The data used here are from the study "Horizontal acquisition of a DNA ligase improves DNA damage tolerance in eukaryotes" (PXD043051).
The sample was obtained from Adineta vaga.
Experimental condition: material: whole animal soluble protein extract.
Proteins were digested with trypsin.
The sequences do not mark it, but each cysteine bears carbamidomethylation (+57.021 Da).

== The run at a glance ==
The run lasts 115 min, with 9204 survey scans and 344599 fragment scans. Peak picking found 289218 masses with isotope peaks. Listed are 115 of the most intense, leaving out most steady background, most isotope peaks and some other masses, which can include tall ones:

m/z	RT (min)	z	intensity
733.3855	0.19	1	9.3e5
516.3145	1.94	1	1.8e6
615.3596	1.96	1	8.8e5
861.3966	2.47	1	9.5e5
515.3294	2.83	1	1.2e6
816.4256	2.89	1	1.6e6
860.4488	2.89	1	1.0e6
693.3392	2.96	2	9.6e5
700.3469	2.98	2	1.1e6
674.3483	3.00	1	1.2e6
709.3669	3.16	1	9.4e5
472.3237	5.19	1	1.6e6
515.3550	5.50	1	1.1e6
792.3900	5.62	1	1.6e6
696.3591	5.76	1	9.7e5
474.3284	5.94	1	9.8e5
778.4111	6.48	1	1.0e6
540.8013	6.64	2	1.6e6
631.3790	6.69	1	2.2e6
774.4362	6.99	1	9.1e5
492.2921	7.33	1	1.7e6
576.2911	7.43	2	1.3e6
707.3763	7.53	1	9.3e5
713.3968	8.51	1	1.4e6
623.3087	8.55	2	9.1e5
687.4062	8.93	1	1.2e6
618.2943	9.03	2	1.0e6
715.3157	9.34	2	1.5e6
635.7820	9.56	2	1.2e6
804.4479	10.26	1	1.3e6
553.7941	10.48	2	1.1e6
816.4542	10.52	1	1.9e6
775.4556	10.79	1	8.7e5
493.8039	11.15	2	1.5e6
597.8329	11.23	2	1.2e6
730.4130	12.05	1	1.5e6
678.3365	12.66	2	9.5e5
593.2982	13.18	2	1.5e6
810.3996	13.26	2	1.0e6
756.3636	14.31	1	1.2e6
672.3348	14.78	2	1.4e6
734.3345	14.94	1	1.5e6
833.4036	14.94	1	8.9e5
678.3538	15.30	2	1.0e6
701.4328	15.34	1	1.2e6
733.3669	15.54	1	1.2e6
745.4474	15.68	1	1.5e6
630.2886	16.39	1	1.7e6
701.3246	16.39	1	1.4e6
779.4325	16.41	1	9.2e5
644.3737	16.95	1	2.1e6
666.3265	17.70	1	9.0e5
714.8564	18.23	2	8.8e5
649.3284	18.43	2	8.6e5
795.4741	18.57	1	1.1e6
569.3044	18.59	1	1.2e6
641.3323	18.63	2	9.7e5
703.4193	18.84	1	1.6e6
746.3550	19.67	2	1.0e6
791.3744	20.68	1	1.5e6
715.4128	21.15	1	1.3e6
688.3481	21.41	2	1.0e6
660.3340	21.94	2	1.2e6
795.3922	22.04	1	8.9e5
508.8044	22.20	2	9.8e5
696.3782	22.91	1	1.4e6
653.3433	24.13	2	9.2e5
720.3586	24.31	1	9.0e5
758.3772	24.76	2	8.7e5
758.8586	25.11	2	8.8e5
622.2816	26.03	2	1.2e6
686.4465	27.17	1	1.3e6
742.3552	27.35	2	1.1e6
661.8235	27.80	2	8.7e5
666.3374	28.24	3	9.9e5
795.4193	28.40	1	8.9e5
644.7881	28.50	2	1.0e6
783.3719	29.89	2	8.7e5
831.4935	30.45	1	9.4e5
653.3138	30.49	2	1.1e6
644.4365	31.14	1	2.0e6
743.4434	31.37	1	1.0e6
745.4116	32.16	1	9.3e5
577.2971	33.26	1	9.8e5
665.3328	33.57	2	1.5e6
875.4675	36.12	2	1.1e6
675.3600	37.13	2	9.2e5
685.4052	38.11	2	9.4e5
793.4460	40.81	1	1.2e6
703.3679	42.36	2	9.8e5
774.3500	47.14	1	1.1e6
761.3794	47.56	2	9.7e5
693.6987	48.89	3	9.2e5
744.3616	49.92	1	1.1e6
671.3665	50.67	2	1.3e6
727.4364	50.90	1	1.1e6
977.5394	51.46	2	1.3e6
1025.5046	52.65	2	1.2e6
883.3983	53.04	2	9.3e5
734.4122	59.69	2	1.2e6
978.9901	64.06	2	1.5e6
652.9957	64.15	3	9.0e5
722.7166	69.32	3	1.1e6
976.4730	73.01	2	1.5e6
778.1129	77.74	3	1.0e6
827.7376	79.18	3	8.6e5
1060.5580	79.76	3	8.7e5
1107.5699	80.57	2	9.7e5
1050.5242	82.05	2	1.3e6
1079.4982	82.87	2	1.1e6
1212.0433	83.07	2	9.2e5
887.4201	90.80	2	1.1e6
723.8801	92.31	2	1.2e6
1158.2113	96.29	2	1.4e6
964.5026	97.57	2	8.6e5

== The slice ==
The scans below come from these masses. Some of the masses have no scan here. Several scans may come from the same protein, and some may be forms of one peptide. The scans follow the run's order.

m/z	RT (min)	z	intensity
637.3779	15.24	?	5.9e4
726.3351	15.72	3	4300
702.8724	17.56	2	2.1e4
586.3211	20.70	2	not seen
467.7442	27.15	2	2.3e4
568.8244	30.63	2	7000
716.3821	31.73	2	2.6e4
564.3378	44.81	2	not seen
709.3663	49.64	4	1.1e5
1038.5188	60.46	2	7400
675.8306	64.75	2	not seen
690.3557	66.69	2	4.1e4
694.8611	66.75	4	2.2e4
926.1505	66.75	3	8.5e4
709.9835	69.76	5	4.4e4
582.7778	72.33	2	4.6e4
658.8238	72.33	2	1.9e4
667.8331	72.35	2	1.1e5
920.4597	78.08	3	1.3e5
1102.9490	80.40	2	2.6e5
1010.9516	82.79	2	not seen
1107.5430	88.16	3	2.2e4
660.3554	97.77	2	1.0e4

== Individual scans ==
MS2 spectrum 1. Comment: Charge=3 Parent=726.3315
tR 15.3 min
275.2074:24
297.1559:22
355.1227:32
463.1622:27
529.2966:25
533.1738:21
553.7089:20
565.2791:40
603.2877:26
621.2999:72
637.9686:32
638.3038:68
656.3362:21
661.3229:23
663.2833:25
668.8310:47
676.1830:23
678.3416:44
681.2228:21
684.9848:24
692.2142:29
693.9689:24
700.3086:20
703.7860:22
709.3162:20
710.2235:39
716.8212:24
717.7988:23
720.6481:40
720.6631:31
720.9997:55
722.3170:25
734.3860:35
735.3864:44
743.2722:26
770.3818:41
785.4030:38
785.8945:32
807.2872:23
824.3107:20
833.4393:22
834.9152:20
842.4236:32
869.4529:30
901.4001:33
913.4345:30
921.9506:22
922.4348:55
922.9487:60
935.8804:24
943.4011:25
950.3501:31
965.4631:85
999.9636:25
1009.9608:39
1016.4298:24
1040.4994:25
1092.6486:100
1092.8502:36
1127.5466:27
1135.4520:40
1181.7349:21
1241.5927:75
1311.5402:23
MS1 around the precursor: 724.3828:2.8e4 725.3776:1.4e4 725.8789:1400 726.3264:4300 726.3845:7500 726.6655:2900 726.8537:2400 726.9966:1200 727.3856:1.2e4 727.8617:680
Best hit: CSSCNTLLNSGNVNEHDKK (confidence 99%)
Protein: Cysteine-rich protein 1 (VCS650_LOCUS38869, A0A815NZN6, Adineta steineri)
Assigned peaks:
275.2074  y2
463.1622  int(SCNT)
621.2999  y11^2
656.3362  y5
668.8310  y12-H2O^2
692.2142  b6-H2O
710.2235  b6
720.6481  p-NH3^3
734.3860  y13^2
770.3818  y6
869.4529  y7
913.4345  y16-NH3^2
921.9506  y16^2
965.4631  y17^2
999.9636  y18-H2O^2
1127.5466  y10
1241.5927  y11

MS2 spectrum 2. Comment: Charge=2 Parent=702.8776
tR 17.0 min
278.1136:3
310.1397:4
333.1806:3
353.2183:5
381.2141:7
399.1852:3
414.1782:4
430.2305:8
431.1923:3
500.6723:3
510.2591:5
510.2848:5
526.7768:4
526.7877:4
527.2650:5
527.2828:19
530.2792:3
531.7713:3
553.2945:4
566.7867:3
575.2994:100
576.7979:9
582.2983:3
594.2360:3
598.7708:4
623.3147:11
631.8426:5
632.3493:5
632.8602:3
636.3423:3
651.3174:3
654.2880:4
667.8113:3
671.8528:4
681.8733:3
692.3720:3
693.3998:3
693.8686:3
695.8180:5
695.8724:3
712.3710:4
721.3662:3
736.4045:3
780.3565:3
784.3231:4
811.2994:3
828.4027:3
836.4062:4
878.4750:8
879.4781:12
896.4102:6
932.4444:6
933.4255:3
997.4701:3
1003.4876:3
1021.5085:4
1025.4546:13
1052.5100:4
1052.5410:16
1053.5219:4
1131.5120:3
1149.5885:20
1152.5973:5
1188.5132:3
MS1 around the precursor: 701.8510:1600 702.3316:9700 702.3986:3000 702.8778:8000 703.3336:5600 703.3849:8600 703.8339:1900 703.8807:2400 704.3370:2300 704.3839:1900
Best hit: AALPPKDANPPDAK (confidence 99%)
Protein: Flavodoxin-like domain-containing protein (EDS130_LOCUS2710, A0A814DGR3, Adineta ricciae)
Assigned peaks:
310.1397  int(PPD)
333.1806  y3
353.2183  b4
430.2305  y4
510.2591  y5-NH3
526.7768  y10^2
527.2828  y5
566.7867  y11-NH3^2
575.2994  y11^2
623.3147  y6-H2O
631.8426  y12^2
632.3493  y12^2 M+1
693.3998  b7
693.8686  p-H2O^2
712.3710  y7
878.4750  b9
1052.5410  y10
1149.5885  y11

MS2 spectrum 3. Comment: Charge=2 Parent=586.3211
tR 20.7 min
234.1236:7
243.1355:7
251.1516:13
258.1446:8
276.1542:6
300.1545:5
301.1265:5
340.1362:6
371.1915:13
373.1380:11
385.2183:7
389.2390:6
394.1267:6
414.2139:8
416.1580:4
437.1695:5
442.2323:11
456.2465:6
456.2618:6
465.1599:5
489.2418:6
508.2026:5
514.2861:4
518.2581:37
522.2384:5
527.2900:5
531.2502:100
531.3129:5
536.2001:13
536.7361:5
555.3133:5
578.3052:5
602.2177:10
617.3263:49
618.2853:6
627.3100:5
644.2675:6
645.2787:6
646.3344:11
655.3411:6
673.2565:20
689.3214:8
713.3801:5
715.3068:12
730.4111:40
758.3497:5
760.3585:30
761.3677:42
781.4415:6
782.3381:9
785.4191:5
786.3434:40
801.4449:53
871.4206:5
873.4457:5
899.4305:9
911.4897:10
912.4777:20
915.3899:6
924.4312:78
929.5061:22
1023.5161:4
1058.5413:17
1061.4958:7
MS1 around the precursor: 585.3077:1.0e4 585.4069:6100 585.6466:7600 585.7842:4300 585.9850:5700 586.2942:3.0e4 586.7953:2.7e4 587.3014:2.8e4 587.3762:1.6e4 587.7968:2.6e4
Best hit: IEQALVDQQK (confidence 99%)
Protein: Probable U3 small nucleolar RNA-associated protein 11 (KXQ929_LOCUS724, A0A818HW74, Adineta steineri)
Assigned peaks:
243.1355  b2
258.1446  y2-NH3
371.1915  b3
385.2183  y3-H2O
442.2323  b4
456.2465  y8-H2O^2
518.2581  y4
555.3133  b5
617.3263  y5
713.3801  y6-NH3
730.4111  y6
801.4449  y7
911.4897  y8-H2O
912.4777  y8-NH3
929.5061  y8
1058.5413  y9
Further peaks fit a co-eluting peptide: VAELAAEDAQR, charge 2, m/z 586.80; its peaks: b3 300.1545, y4 489.2418, y5 618.2853, y6 689.3214, y7 760.3585, y8 873.4457

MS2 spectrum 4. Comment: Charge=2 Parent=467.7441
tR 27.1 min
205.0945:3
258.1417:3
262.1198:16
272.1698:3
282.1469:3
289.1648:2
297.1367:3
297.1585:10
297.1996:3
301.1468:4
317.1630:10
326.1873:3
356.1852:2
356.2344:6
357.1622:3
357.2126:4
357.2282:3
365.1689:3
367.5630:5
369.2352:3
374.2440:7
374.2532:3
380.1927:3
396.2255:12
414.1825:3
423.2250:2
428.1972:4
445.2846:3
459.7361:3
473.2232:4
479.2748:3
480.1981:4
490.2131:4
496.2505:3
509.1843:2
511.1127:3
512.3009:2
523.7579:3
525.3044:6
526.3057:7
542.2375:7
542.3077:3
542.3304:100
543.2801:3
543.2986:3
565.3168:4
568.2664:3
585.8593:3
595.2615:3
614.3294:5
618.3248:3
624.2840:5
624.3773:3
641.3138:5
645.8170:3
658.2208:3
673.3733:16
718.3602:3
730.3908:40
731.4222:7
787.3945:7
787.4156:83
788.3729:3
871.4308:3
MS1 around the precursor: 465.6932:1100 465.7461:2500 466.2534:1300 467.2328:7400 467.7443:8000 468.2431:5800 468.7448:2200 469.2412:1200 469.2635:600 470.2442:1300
Best hit: FGGMPAQVK (confidence 99%)
Protein: Flavodoxin-like domain-containing protein (EDS130_LOCUS2710, A0A814DGR3, Adineta ricciae)
Assigned peaks:
205.0945  b2
262.1198  b3
297.1585  int(PAQ)
357.1622  int(GMPA)
357.2126  y3-NH3
374.2440  y3
396.2255  int(PAQV)
428.1972  int(MPAQ)
445.2846  y4
490.2131  b5
525.3044  y5-NH3
542.3304  y5
673.3733  y6
730.3908  y7
787.4156  y8
788.3729  b8

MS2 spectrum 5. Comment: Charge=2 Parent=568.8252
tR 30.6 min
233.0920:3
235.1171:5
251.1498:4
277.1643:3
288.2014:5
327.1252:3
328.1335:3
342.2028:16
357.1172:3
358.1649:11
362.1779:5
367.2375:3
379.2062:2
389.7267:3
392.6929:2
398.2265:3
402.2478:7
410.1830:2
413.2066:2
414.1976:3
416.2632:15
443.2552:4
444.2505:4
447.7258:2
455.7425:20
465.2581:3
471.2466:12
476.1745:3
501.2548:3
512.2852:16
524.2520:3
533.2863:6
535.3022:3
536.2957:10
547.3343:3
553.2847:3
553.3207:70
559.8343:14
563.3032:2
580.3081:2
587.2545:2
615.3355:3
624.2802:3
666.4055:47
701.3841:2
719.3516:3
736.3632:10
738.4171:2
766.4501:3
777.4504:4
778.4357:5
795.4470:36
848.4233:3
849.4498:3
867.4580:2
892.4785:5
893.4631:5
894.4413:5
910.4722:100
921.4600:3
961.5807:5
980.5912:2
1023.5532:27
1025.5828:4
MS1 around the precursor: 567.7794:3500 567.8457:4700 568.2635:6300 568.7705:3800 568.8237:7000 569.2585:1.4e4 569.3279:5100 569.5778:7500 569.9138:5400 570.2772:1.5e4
Best hit: IIDEIHQIR (confidence 99%)
Protein: Probable U3 small nucleolar RNA-associated protein 11 (KXQ929_LOCUS724, A0A818HW74, Adineta steineri)
Assigned peaks:
251.1498  int(IH)
277.1643  y4^2
288.2014  y2
342.2028  b3
379.2062  int(IHQ)
398.2265  y6^2
416.2632  y3
455.7425  y7^2
471.2466  b4
512.2852  y8^2
536.2957  y4-NH3
553.3207  y4
666.4055  y5
777.4504  y6-H2O
795.4470  y6
849.4498  b7
892.4785  y7-H2O
893.4631  y7-NH3
910.4722  y7
1023.5532  y8

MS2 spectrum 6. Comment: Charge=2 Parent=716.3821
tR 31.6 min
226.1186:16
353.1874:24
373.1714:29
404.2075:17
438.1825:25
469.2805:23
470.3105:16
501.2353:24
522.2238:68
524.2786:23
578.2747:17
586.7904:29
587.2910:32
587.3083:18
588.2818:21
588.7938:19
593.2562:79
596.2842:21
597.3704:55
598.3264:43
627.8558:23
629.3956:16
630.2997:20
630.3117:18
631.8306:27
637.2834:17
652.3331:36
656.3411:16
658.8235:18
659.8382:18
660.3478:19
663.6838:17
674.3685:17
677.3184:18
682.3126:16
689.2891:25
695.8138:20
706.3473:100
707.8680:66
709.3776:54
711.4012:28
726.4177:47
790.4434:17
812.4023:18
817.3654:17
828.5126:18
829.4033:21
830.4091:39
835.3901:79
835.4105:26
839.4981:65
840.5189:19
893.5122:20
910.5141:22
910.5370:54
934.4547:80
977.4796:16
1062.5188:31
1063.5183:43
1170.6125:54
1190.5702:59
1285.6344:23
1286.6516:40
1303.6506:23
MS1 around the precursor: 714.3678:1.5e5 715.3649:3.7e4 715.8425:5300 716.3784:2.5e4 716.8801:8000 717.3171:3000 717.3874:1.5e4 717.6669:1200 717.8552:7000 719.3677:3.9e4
Best hit: KLQQVELAMEDK (confidence 99%)
Protein: Probable U3 small nucleolar RNA-associated protein 11 (KXQ929_LOCUS724, A0A818HW74, Adineta steineri)
Assigned peaks:
373.1714  y3-H2O
469.2805  int(LQQV)
522.2238  y4
586.7904  y10-H2O^2
587.2910  y10-H2O^2 M+1
593.2562  y5
597.3704  b5
652.3331  y11^2
706.3473  y6
707.8680  p-NH3^2
709.3776  b6-NH3
726.4177  b6
817.3654  y7-H2O
835.3901  y7
839.4981  b7
893.5122  b8-NH3
910.5370  b8
934.4547  y8
1062.5188  y9
1170.6125  b10
1190.5702  y10
1285.6344  b11
1286.6516  y11-NH3
1303.6506  y11

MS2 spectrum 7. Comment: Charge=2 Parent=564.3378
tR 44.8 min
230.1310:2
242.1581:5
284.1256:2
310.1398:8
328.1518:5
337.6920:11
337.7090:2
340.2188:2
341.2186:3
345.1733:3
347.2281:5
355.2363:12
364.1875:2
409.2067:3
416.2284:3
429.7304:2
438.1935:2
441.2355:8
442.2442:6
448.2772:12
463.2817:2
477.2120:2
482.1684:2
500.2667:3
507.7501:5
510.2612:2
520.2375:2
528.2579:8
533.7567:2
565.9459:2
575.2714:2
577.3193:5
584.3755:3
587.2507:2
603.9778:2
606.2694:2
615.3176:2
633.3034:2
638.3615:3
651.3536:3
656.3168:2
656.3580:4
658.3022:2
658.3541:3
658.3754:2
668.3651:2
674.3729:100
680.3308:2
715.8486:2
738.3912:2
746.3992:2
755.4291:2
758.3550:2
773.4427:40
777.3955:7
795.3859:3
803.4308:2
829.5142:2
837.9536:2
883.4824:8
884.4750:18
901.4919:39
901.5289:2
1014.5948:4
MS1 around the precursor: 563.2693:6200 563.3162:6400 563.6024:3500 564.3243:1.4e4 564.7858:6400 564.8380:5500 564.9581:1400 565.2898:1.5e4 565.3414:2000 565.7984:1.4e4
Best hit: LIQVPETLSK (confidence 99%)
Protein: Flavodoxin-like domain-containing protein (EDS130_LOCUS2710, A0A814DGR3, Adineta ricciae)
Assigned peaks:
310.1398  int(PET-H2O)
328.1518  int(PET)
337.6920  y6^2
341.2186  int(IQV)
347.2281  y3
355.2363  b3
441.2355  int(PETL)
442.2442  y8-H2O^2
448.2772  y4
577.3193  y5
656.3580  y6-H2O
674.3729  y6
755.4291  y7-H2O
773.4427  y7
883.4824  y8-H2O
884.4750  y8-NH3
901.4919  y8
1014.5948  y9

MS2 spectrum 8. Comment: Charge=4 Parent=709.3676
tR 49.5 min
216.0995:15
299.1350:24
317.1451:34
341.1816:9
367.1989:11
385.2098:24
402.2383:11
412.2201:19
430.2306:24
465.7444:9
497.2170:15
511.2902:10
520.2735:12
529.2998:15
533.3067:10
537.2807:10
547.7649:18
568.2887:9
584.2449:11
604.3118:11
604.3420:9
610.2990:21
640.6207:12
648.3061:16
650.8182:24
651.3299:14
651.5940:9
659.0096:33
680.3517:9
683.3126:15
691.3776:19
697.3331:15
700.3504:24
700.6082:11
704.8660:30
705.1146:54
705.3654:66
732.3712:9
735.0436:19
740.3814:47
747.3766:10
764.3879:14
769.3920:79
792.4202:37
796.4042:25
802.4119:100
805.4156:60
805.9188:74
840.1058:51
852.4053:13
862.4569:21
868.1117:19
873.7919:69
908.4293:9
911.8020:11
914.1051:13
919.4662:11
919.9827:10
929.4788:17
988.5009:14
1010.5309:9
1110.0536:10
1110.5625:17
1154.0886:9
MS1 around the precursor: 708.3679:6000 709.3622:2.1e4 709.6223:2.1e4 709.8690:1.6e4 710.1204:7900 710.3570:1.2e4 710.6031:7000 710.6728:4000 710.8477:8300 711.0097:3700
Best hit: no reliable match

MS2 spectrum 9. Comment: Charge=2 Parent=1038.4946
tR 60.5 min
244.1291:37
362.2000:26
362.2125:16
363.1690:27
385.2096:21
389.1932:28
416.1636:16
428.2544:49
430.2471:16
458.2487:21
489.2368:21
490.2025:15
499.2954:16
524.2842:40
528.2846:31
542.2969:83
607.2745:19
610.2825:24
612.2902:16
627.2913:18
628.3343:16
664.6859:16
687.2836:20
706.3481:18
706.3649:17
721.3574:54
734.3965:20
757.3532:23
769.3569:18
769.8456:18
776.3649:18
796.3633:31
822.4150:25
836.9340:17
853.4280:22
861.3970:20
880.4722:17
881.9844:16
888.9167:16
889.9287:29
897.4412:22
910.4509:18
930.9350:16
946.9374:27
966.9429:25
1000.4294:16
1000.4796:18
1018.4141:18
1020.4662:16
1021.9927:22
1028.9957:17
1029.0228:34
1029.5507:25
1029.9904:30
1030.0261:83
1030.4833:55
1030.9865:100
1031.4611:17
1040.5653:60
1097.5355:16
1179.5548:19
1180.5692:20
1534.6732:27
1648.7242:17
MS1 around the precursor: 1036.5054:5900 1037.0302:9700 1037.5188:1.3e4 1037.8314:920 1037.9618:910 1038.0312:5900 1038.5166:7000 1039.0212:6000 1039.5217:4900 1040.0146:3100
Best hit: ALDKNPEEYYFNMVNTK (confidence 90%)
Protein: Probable U3 small nucleolar RNA-associated protein 11 (KXQ929_LOCUS724, A0A818HW74, Adineta steineri)
Assigned peaks:
362.2000  y3
428.2544  b4
524.2842  b5-H2O
542.2969  b5
612.2902  b10^2
706.3481  y6
853.4280  y7
888.9167  y14^2
897.4412  b8
1029.9904  p-NH3^2
1030.4833  p-NH3^2 M+1
1030.9865  p-NH3^2 M+2
1179.5548  y9
1534.6732  y12
1648.7242  y13

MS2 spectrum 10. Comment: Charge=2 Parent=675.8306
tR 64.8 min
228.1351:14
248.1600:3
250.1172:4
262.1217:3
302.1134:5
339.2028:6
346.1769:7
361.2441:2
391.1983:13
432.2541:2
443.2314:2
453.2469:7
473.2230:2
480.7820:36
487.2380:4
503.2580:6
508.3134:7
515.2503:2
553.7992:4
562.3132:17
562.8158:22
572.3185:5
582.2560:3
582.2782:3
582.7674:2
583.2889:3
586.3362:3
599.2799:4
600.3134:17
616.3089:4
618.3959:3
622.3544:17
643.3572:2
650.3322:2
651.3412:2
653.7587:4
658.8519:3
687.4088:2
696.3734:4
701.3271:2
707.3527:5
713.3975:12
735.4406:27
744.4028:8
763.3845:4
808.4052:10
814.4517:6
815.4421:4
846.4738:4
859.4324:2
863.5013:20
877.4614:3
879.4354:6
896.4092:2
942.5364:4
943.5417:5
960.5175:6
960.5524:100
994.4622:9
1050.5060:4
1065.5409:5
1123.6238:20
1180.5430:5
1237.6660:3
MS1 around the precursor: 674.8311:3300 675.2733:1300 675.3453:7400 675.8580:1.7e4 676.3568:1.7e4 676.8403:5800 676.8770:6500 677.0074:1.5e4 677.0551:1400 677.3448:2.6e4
Best hit: AVWDATGGLWM(ox)K (confidence 90%)
Protein: a variant or close relative of Flavodoxin-like domain-containing protein (EDS130_LOCUS2710, A0A814DGR3, Adineta ricciae)
Assigned peaks:
582.2560  y10-NH3^2
586.3362  y5-CH4SO
643.3572  y6-CH4SO
650.3322  y5
701.3271  b7
707.3527  y6
744.4028  y7-CH4SO
808.4052  y7
815.4421  y8-CH4SO
879.4354  y8
994.4622  y9
1180.5430  y10
Further peaks fit a co-eluting peptide: LNYPQINFITK, charge 2, m/z 675.87; its peaks: b2 228.1351, y2 248.1600, y3 361.2441, b3 391.1983, y4 508.3134, b5 616.3089, y5 622.3544, y6 735.4406, y7 863.5013, y8 960.5524

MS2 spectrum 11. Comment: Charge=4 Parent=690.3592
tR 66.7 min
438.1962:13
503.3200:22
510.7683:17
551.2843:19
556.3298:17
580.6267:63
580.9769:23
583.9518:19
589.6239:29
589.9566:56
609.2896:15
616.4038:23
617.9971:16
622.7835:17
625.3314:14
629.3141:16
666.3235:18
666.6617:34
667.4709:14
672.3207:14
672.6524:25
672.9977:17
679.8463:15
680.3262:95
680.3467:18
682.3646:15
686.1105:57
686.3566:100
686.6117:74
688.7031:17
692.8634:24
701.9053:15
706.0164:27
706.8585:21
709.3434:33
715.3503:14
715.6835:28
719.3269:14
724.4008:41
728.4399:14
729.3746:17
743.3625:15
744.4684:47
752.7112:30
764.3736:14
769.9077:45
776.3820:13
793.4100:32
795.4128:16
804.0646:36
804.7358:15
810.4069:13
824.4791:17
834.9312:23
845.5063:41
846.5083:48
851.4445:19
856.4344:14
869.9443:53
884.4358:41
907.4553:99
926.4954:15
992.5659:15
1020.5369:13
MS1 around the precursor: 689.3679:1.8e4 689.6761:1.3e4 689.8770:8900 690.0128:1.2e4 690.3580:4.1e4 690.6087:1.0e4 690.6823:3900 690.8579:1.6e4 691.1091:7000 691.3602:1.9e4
Best hit: QPTELE(-h2o)LNIAEHQGSHFTQIATALK (confidence 40%); else QPT(-h2o)ELELNIAEHQGSHFTQIATALK (confidence 30%); else QPTE(-h2o)LELNIAEHQGSHFTQIATALK (confidence 15%)
The peaks do not settle the modification site.
Protein: Flavodoxin-like domain-containing protein (EDS130_LOCUS2710, A0A814DGR3, Adineta ricciae)
Assigned peaks (best match):
438.1962  b4-H2O
503.3200  y5
551.2843  b5-H2O
589.6239  b16^3
589.9566  b16^3 M+1
616.4038  y6
617.9971  y17^3
672.3207  b18^3
672.6524  b18^3 M+1
680.3262  b6
686.1105  p-NH3^4
686.3566  p-NH3^4 M+1
686.6117  p-NH3^4 M+2
692.8634  y13-NH3^2
743.3625  b13^2
744.4684  y7
752.7112  b20^3
769.9077  y14^2
776.3820  b21^3
793.4100  b7
845.5063  y8
869.9443  y16^2
907.4553  b8
926.4954  y17^2
992.5659  y9
1020.5369  b9

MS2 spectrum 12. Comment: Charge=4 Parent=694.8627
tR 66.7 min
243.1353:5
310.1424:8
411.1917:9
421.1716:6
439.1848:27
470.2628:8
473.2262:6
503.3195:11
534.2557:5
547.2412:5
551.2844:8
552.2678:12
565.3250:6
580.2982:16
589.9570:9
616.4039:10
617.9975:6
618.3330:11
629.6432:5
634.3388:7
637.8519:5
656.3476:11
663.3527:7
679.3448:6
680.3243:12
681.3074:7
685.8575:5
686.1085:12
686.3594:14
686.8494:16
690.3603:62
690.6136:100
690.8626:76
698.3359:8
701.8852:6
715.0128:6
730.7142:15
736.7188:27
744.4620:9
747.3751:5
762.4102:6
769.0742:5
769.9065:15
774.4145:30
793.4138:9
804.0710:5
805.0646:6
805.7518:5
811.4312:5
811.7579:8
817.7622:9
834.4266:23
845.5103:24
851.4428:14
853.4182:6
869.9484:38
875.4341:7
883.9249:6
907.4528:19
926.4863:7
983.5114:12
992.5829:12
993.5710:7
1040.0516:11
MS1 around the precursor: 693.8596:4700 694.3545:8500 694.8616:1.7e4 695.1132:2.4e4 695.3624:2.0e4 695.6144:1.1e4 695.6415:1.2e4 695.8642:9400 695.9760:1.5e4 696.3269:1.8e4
Best hit: QPTELELNIAEHQGSHFTQIATALK (confidence 99%)
Protein: Flavodoxin-like domain-containing protein (EDS130_LOCUS2710, A0A814DGR3, Adineta ricciae)
Assigned peaks:
243.1353  int(EL)
310.1424  b3-NH3
439.1848  b4-NH3
470.2628  int(LELN)
473.2262  int(TELE)
503.3195  y5
551.2844  b5-H2O
552.2678  b5-NH3
565.3250  y10^2
580.2982  y16^3
616.4039  y6
617.9975  y17^3
618.3330  y17^3 M+1
679.3448  b12-H2O^2
680.3243  b6-H2O
681.3074  b6-NH3
690.3603  p-H2O^4
690.6136  p-H2O^4 M+1
690.8626  p-H2O^4 M+2
698.3359  b6
736.7188  y20^3
744.4620  y7
769.9065  y14^2
774.4145  y21^3
793.4138  b7-H2O
834.4266  y15^2
845.5103  y8
869.9484  y16^2
883.9249  b16-H2O^2
907.4528  b8-H2O
926.4863  y17^2
983.5114  y18^2
992.5829  y9
1040.0516  y19^2

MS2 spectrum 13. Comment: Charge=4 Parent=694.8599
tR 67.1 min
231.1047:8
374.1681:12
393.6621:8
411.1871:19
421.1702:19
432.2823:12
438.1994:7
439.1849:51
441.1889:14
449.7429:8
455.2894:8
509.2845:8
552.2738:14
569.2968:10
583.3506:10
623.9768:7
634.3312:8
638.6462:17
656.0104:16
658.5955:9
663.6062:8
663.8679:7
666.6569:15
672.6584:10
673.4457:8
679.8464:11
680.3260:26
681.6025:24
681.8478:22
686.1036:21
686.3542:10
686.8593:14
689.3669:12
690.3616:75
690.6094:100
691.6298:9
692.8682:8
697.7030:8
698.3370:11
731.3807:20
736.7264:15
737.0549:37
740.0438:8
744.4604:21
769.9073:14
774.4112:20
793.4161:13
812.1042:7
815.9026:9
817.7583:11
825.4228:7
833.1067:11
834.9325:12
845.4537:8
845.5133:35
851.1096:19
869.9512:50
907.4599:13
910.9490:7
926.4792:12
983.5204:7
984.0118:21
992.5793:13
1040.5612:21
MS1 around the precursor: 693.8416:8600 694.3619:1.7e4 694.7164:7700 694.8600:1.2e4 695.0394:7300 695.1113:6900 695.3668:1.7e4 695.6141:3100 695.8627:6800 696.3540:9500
Same precursor as scan 12 and at about the same time. The peaks in common include scan 12's y8, y9, y14^2, y16^2, y17^2, y18^2, y20^3 and y21^3.
Best hit: QPTELELNIAEHQGSHFTQIATALK (confidence 99%)
Protein: Flavodoxin-like domain-containing protein (EDS130_LOCUS2710, A0A814DGR3, Adineta ricciae)
Assigned peaks:
432.2823  y4
438.1994  b4-H2O
439.1849  b4-NH3
552.2738  b5-NH3
569.2968  b5
656.0104  y18^3
679.8464  b12-NH3^2
680.3260  b6-H2O
690.3616  p-H2O^4
690.6094  p-NH3^4
692.8682  y13-NH3^2
698.3370  b6
736.7264  y20^3
737.0549  y20^3 M+1
744.4604  y7
769.9073  y14^2
774.4112  y21^3
793.4161  b7-H2O
815.9026  b15-NH3^2
825.4228  y15-H2O^2
845.5133  y8
851.1096  y23^3
869.9512  y16^2
907.4599  b8-H2O
926.4792  y17^2
983.5204  y18^2
992.5793  y9

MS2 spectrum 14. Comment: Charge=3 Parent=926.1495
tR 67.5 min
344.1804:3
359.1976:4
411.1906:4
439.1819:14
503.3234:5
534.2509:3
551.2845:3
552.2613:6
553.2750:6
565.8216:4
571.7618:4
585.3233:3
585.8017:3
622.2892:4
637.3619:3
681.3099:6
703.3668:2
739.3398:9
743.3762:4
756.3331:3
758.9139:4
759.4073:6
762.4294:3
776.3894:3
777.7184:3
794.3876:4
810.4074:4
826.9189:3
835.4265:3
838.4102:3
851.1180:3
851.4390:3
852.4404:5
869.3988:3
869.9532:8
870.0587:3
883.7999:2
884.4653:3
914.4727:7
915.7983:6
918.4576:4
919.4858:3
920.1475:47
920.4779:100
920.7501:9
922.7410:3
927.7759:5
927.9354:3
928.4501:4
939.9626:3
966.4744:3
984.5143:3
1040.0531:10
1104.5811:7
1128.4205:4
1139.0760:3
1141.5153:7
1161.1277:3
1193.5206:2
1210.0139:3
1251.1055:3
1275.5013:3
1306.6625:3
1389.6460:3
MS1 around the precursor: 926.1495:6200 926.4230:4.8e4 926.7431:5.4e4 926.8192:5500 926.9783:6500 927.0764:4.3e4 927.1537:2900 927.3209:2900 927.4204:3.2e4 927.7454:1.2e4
Same neutral mass as scan 12, at another charge. The peaks in common include scan 12's y5, y16^2 and y19^2.
Best hit: QPTELELNIAEHQGSHFTQIATALK (confidence 90%)
Protein: Flavodoxin-like domain-containing protein (EDS130_LOCUS2710, A0A814DGR3, Adineta ricciae)
Assigned peaks:
439.1819  b4-NH3
503.3234  y5
551.2845  b5-H2O
681.3099  b6-NH3
743.3762  b13-H2O^2
851.1180  y23^3
869.9532  y16^2
920.1475  p-H2O^3
920.4779  p-NH3^3
966.4744  b17^2
1040.0531  y19^2
1104.5811  y20^2
1161.1277  y21^2
1306.6625  b24-H2O^2

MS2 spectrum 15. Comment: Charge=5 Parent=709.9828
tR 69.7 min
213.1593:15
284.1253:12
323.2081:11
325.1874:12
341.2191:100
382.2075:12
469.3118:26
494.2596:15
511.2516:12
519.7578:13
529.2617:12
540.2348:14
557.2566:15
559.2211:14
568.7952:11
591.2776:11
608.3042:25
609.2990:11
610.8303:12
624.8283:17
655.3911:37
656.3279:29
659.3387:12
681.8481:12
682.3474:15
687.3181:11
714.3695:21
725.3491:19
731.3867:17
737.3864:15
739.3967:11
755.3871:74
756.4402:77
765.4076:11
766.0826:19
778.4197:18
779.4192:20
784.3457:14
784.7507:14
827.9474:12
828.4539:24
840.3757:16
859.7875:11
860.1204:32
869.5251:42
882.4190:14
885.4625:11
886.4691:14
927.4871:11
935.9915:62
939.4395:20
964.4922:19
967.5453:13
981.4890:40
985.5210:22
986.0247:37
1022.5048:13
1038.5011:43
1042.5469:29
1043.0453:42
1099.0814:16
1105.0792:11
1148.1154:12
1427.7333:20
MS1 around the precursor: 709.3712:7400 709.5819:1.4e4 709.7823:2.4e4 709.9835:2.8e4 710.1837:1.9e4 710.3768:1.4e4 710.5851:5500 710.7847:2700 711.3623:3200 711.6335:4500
Best hit: not identified

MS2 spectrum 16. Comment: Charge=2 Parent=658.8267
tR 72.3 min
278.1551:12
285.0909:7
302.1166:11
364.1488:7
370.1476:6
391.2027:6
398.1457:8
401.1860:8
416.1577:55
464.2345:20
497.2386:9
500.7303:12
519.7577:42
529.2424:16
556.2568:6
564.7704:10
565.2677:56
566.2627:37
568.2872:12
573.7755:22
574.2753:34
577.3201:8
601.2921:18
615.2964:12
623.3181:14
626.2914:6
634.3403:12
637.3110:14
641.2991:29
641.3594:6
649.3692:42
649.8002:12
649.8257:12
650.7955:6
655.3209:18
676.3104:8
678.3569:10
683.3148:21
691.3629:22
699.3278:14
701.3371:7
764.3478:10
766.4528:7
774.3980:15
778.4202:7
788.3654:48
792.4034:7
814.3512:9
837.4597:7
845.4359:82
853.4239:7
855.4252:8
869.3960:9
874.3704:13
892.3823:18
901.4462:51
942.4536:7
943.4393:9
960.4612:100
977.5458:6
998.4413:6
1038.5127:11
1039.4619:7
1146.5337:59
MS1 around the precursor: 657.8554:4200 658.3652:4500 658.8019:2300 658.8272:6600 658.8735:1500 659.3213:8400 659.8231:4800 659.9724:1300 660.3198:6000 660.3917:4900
Against scan 10, the neutral mass is about 34.01 Da lighter. Moved by the same mass: that scan's y7 to 774.3980, y8 to 845.4359, y9 to 960.4612, y10 to 1146.5337.
Best hit: AVWDAT(-h2o)GGLWMK (confidence 90%)
Protein: a variant or close relative of Flavodoxin-like domain-containing protein (EDS130_LOCUS2710, A0A814DGR3, Adineta ricciae)
Assigned peaks:
278.1551  y2
302.1166  int(WD)
401.1860  int(VWD)
464.2345  y3
564.7704  y10-H2O^2
565.2677  y10-NH3^2
573.7755  y10^2
577.3201  y4
623.3181  y11^2
626.2914  b6
634.3403  y5
649.8257  p-H2O^2
655.3209  a7
683.3148  b7
691.3629  y6
774.3980  y7
845.4359  y8
853.4239  b9
942.4536  y9-H2O
943.4393  y9-NH3
960.4612  y9
1146.5337  y10

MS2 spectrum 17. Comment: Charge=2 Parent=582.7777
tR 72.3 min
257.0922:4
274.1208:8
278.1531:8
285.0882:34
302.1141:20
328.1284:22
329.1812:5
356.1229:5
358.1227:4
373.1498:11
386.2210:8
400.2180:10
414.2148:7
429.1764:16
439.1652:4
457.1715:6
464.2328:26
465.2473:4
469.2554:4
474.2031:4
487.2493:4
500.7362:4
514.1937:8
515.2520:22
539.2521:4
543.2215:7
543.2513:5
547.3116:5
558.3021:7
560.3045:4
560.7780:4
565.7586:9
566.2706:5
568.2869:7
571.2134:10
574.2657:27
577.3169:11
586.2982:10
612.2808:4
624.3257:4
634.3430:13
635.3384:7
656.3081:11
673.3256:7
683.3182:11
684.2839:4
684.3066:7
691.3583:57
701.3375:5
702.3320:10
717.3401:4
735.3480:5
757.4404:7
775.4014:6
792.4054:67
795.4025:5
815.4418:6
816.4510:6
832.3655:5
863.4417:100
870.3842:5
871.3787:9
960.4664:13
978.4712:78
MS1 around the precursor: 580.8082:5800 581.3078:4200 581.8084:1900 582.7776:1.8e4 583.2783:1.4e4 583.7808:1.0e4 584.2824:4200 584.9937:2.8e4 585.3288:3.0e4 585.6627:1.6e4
Against scan 16, this peptide measures about 152.10 Da lighter. The two peak together, so the shorter may have broken off the longer in the ion source. The peaks in common include that scan's y2, y3, y4, y5 and y6. Moved by the same mass: that scan's b6 to 474.2031 (b4 here).
Best hit: WDATGGLWMK (confidence 99%)
Protein: Flavodoxin-like domain-containing protein (EDS130_LOCUS2710, A0A814DGR3, Adineta ricciae)
Assigned peaks:
274.1208  a2
278.1531  y2
302.1141  b2
329.1812  int(TGGL)
373.1498  b3
414.2148  int(GGLW)
464.2328  y3
474.2031  b4
574.2657  p-NH3^2
577.3169  y4
634.3430  y5
683.3182  b7-H2O
691.3583  y6
792.4054  y7
863.4417  y8
960.4664  y9-H2O
978.4712  y9

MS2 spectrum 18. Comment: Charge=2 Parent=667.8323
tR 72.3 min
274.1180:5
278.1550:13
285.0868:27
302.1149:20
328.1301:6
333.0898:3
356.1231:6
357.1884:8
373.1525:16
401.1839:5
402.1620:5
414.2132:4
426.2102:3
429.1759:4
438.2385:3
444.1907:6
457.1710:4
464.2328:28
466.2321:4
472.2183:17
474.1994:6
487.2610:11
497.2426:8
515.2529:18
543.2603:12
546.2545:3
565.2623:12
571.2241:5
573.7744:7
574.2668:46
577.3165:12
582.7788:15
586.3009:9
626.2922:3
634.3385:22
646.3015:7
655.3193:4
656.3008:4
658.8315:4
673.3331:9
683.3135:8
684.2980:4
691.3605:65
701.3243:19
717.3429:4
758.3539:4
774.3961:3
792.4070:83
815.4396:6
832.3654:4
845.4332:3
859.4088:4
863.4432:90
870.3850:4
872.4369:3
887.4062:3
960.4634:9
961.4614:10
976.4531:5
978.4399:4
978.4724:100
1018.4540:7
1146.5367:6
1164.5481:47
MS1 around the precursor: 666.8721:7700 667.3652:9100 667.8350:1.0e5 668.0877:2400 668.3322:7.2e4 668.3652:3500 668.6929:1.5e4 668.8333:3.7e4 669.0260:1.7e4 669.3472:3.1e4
Relative to scan 10, the neutral mass is about 16.00 Da lighter. Shared peaks include scan 10's b7. Shifted by that mass: scan 10's y5 to 634.3385, y6 to 691.3605, y7 to 792.4070, y8 to 863.4432, y9 to 978.4724.
Best hit: AVWDATGGLWMK (confidence 99%)
Protein: a variant or close relative of Flavodoxin-like domain-containing protein (EDS130_LOCUS2710, A0A814DGR3, Adineta ricciae)
Assigned peaks:
274.1180  int(WD-CO)
278.1550  y2
302.1149  int(WD)
357.1884  b3
373.1525  int(WDA)
401.1839  int(VWD)
414.2132  int(GGLW)
464.2328  y3
472.2183  b4
474.1994  int(WDAT)
543.2603  b5
573.7744  y10-H2O^2
574.2668  y10-NH3^2
577.3165  y4
582.7788  y10^2
626.2922  b6-H2O
634.3385  y5
658.8315  p-H2O^2
673.3331  a7
683.3135  b7-H2O
691.3605  y6
701.3243  b7
758.3539  b8
774.3961  y7-H2O
792.4070  y7
845.4332  y8-H2O
863.4432  y8
960.4634  y9-H2O
961.4614  y9-H2O M+1
978.4724  y9
1146.5367  y10-H2O
1164.5481  y10

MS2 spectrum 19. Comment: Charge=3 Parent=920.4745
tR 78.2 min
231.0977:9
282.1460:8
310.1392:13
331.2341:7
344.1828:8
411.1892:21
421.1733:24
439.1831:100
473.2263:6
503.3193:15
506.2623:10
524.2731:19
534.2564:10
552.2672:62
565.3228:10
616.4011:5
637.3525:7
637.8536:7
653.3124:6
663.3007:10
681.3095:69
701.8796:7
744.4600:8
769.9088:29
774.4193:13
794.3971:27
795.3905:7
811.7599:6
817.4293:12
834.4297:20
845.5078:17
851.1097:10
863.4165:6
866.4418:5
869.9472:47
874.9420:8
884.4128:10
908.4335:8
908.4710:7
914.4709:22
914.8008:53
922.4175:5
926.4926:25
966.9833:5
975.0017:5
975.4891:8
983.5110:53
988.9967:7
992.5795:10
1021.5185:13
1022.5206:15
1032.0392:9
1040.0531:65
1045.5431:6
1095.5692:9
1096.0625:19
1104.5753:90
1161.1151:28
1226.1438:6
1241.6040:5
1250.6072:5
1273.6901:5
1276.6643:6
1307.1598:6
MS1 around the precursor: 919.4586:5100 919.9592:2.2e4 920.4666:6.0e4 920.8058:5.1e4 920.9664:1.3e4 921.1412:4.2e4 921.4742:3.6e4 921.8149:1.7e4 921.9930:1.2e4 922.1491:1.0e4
Against scan 13, the neutral mass is about 17.01 Da lighter. Shared peaks include that scan's y7, y8, y9, y14^2, y16^2, y17^2, y18^2 and y23^3.
Best hit: (pyro)-QPTELELNIAEHQGSHFTQIATALK (confidence 99%)
Protein: Flavodoxin-like domain-containing protein (EDS130_LOCUS2710, A0A814DGR3, Adineta ricciae)
Assigned peaks:
231.0977  int(TE)
282.1460  a3
310.1392  b3
331.2341  y3
344.1828  int(TEL)
411.1892  a4
421.1733  b4-H2O
439.1831  b4
473.2263  int(TELE)
503.3193  y5
524.2731  a5
534.2564  b5-H2O
552.2672  b5
565.3228  y10^2
616.4011  y6
637.3525  y12^2
637.8536  y12^2 M+1
653.3124  a6
663.3007  b6-H2O
681.3095  b6
744.4600  y7
769.9088  y14^2
794.3971  b7
817.4293  y22^3
834.4297  y15^2
845.5078  y8
851.1097  y23^3
869.9472  y16^2
884.4128  b16^2
908.4335  b8
914.4709  p-H2O^3
914.8008  p-NH3^3
926.4926  y17^2
975.0017  y18-NH3^2
983.5110  y18^2
992.5795  y9
1021.5185  b9
1022.5206  b9 M+1
1040.0531  y19^2
1095.5692  y20-H2O^2
1096.0625  y20-NH3^2
1104.5753  y20^2
1161.1151  y21^2
1241.6040  b23-H2O^2
1250.6072  b23^2
1273.6901  y12
1307.1598  b24^2

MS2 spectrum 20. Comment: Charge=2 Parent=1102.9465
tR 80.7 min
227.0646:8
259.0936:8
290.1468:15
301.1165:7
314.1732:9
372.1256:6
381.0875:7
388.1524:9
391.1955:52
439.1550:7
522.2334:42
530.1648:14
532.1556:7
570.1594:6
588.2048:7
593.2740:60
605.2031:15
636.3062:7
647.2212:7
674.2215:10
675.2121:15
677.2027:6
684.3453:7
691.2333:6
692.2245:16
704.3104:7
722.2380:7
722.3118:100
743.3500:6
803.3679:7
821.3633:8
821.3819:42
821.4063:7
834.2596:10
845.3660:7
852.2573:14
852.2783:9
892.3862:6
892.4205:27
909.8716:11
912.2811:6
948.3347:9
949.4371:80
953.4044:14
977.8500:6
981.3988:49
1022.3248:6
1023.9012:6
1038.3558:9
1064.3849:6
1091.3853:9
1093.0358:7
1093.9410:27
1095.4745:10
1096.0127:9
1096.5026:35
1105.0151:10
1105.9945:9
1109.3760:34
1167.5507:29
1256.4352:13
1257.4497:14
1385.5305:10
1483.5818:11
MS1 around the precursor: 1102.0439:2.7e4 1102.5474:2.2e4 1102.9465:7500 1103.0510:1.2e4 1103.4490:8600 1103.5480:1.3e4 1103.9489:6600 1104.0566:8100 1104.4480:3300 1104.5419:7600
Best hit: no reliable match

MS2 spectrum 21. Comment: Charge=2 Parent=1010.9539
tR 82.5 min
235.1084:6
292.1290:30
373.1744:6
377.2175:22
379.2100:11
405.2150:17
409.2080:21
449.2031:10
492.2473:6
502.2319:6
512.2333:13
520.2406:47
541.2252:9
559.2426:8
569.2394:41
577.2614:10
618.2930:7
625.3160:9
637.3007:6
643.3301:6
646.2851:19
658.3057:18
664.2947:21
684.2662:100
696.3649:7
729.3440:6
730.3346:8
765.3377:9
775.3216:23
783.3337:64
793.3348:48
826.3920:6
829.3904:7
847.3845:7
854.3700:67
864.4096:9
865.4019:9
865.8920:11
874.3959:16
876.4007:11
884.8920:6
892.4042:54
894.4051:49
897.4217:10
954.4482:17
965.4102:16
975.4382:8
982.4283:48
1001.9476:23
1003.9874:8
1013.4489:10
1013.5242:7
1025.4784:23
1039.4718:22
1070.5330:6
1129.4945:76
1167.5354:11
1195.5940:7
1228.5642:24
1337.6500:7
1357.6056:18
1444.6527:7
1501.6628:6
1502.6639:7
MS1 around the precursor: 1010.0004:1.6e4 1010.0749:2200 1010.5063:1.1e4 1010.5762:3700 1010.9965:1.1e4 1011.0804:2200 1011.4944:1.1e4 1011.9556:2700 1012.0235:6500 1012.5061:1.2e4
Best hit: AYGLDGSEVFQAVDCFDK (confidence 99%)
Protein: Calponin-homology (CH) domain-containing protein (IZO911_LOCUS36034, A0A819HA39, Adineta steineri)
Assigned peaks:
235.1084  b2
292.1290  b3
373.1744  int(LDGS)
377.2175  a4
405.2150  b4
409.2080  y3
449.2031  int(YGLD)
492.2473  a5
502.2319  b5-H2O
520.2406  b5
569.2394  y4
577.2614  b6
646.2851  b7-H2O
664.2947  b7
684.2662  y5
765.3377  a8
775.3216  b8-H2O
783.3337  y6
793.3348  b8
854.3700  y7
864.4096  a9
874.3959  b9-H2O
884.8920  y16-H2O^2
892.4042  b9
965.4102  y8-NH3
975.4382  y17^2
982.4283  y8
1001.9476  p-H2O^2
1039.4718  b10
1129.4945  y9
1167.5354  b11
1228.5642  y10
1337.6500  b13
1357.6056  y11
1444.6527  y12
1501.6628  y13
1502.6639  y13 M+1

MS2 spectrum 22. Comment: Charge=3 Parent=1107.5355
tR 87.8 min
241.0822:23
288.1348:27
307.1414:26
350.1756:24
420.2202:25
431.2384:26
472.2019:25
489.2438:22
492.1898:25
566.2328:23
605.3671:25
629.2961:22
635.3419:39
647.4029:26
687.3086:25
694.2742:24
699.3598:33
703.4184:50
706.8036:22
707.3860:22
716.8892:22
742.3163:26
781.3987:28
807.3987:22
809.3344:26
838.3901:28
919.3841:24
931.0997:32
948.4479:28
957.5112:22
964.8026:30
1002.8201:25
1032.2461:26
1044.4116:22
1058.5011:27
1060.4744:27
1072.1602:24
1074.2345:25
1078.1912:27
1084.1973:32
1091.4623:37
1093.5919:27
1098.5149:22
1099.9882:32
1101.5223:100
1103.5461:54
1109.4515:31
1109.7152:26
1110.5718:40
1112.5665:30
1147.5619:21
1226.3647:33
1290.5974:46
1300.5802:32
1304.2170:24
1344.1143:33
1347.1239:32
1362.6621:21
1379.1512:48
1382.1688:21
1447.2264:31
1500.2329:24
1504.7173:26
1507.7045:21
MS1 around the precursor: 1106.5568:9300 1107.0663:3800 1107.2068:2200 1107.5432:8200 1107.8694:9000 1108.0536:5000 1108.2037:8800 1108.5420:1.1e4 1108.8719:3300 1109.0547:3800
Best hit: unidentified

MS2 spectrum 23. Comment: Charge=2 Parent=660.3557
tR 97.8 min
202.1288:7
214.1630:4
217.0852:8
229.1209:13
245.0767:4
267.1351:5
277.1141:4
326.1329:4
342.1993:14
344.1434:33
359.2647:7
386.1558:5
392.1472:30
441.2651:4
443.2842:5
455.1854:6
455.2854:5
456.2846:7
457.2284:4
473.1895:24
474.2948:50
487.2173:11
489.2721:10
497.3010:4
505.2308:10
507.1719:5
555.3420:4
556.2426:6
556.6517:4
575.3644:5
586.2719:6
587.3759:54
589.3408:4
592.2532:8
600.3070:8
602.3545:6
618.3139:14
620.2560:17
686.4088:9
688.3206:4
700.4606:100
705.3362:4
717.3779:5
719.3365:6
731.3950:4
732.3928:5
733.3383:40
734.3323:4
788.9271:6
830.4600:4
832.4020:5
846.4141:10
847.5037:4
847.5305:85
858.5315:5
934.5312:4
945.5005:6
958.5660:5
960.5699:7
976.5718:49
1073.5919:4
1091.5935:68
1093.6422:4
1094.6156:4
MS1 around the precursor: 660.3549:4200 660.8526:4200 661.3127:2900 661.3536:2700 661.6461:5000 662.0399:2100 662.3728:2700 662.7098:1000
Best hit: DLDEFLLDLVK (confidence 99%)
Protein: Multiple myeloma tumor-associated protein 2-like N-terminal domain-containing protein (BJG266_LOCUS981, A0A813SEL2, Adineta steineri)
Assigned peaks:
229.1209  b2
245.0767  int(DE)
326.1329  b3-H2O
342.1993  int(LLD)
344.1434  b3
359.2647  y3
392.1472  int(DEF)
455.2854  int(LLDL)
456.2846  y4-H2O
473.1895  b4
474.2948  y4
489.2721  int(FLLD)
505.2308  int(LDEF)
587.3759  y5
620.2560  b5
700.4606  y6
733.3383  b6
846.4141  b7
847.5305  y7
958.5660  y8-H2O
976.5718  y8
1073.5919  y9-H2O
1091.5935  y9

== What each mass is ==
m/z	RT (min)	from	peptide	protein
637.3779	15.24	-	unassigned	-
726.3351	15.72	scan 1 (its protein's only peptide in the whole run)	CSSCNTLLNSGNVNEHDKK	Cysteine-rich protein 1 (A0A815NZN6) (rests on one peptide)
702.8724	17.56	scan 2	AALPPKDANPPDAK	Flavodoxin-like domain-containing protein (A0A814DGR3)
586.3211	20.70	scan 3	IEQALVDQQK	Probable U3 small nucleolar RNA-associated protein 11 (A0A818HW74)
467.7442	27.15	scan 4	FGGMPAQVK	Flavodoxin-like domain-containing protein (A0A814DGR3)
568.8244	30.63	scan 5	IIDEIHQIR	Probable U3 small nucleolar RNA-associated protein 11 (A0A818HW74)
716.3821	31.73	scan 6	KLQQVELAMEDK	Probable U3 small nucleolar RNA-associated protein 11 (A0A818HW74)
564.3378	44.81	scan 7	LIQVPETLSK	Flavodoxin-like domain-containing protein (A0A814DGR3)
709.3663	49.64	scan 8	unassigned	-
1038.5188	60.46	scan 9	ALDKNPEEYYFNMVNTK	Probable U3 small nucleolar RNA-associated protein 11 (A0A818HW74)
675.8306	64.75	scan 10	AVWDATGGLWM(ox)K	a variant or close relative of Flavodoxin-like domain-containing protein (A0A814DGR3)
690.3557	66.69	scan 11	QPTELE(-h2o)LNIAEHQGSHFTQIATALK (site uncertain)	Flavodoxin-like domain-containing protein (A0A814DGR3)
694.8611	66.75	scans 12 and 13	QPTELELNIAEHQGSHFTQIATALK	Flavodoxin-like domain-containing protein (A0A814DGR3)
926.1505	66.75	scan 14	QPTELELNIAEHQGSHFTQIATALK	Flavodoxin-like domain-containing protein (A0A814DGR3)
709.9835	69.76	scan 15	unassigned	-
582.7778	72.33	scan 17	WDATGGLWMK	Flavodoxin-like domain-containing protein (A0A814DGR3)
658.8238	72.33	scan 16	AVWDAT(-h2o)GGLWMK	a variant or close relative of Flavodoxin-like domain-containing protein (A0A814DGR3)
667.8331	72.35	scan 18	AVWDATGGLWMK	a variant or close relative of Flavodoxin-like domain-containing protein (A0A814DGR3)
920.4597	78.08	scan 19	(pyro)-QPTELELNIAEHQGSHFTQIATALK	Flavodoxin-like domain-containing protein (A0A814DGR3)
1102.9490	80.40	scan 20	unassigned	-
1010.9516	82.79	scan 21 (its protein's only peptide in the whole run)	AYGLDGSEVFQAVDCFDK	Calponin-homology (CH) domain-containing protein (A0A819HA39) (rests on one peptide)
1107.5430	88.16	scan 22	unassigned	-
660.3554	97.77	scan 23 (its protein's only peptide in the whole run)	DLDEFLLDLVK	Multiple myeloma tumor-associated protein 2-like N-terminal domain-containing protein (A0A813SEL2) (rests on one peptide)

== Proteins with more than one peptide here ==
- Scans 2, 4, 7, 10, 11, 12, 13, 14, 16, 17, 18 and 19: 6 peptides of Flavodoxin-like domain-containing protein (EDS130_LOCUS2710, A0A814DGR3, Adineta ricciae) or of its close relatives.
- Scans 3, 5, 6 and 9: 4 peptides of Probable U3 small nucleolar RNA-associated protein 11 (KXQ929_LOCUS724, A0A818HW74, Adineta steineri). These scans cover residues 57-73, 208-219, 304-312 and 402-411 of its 635 residues.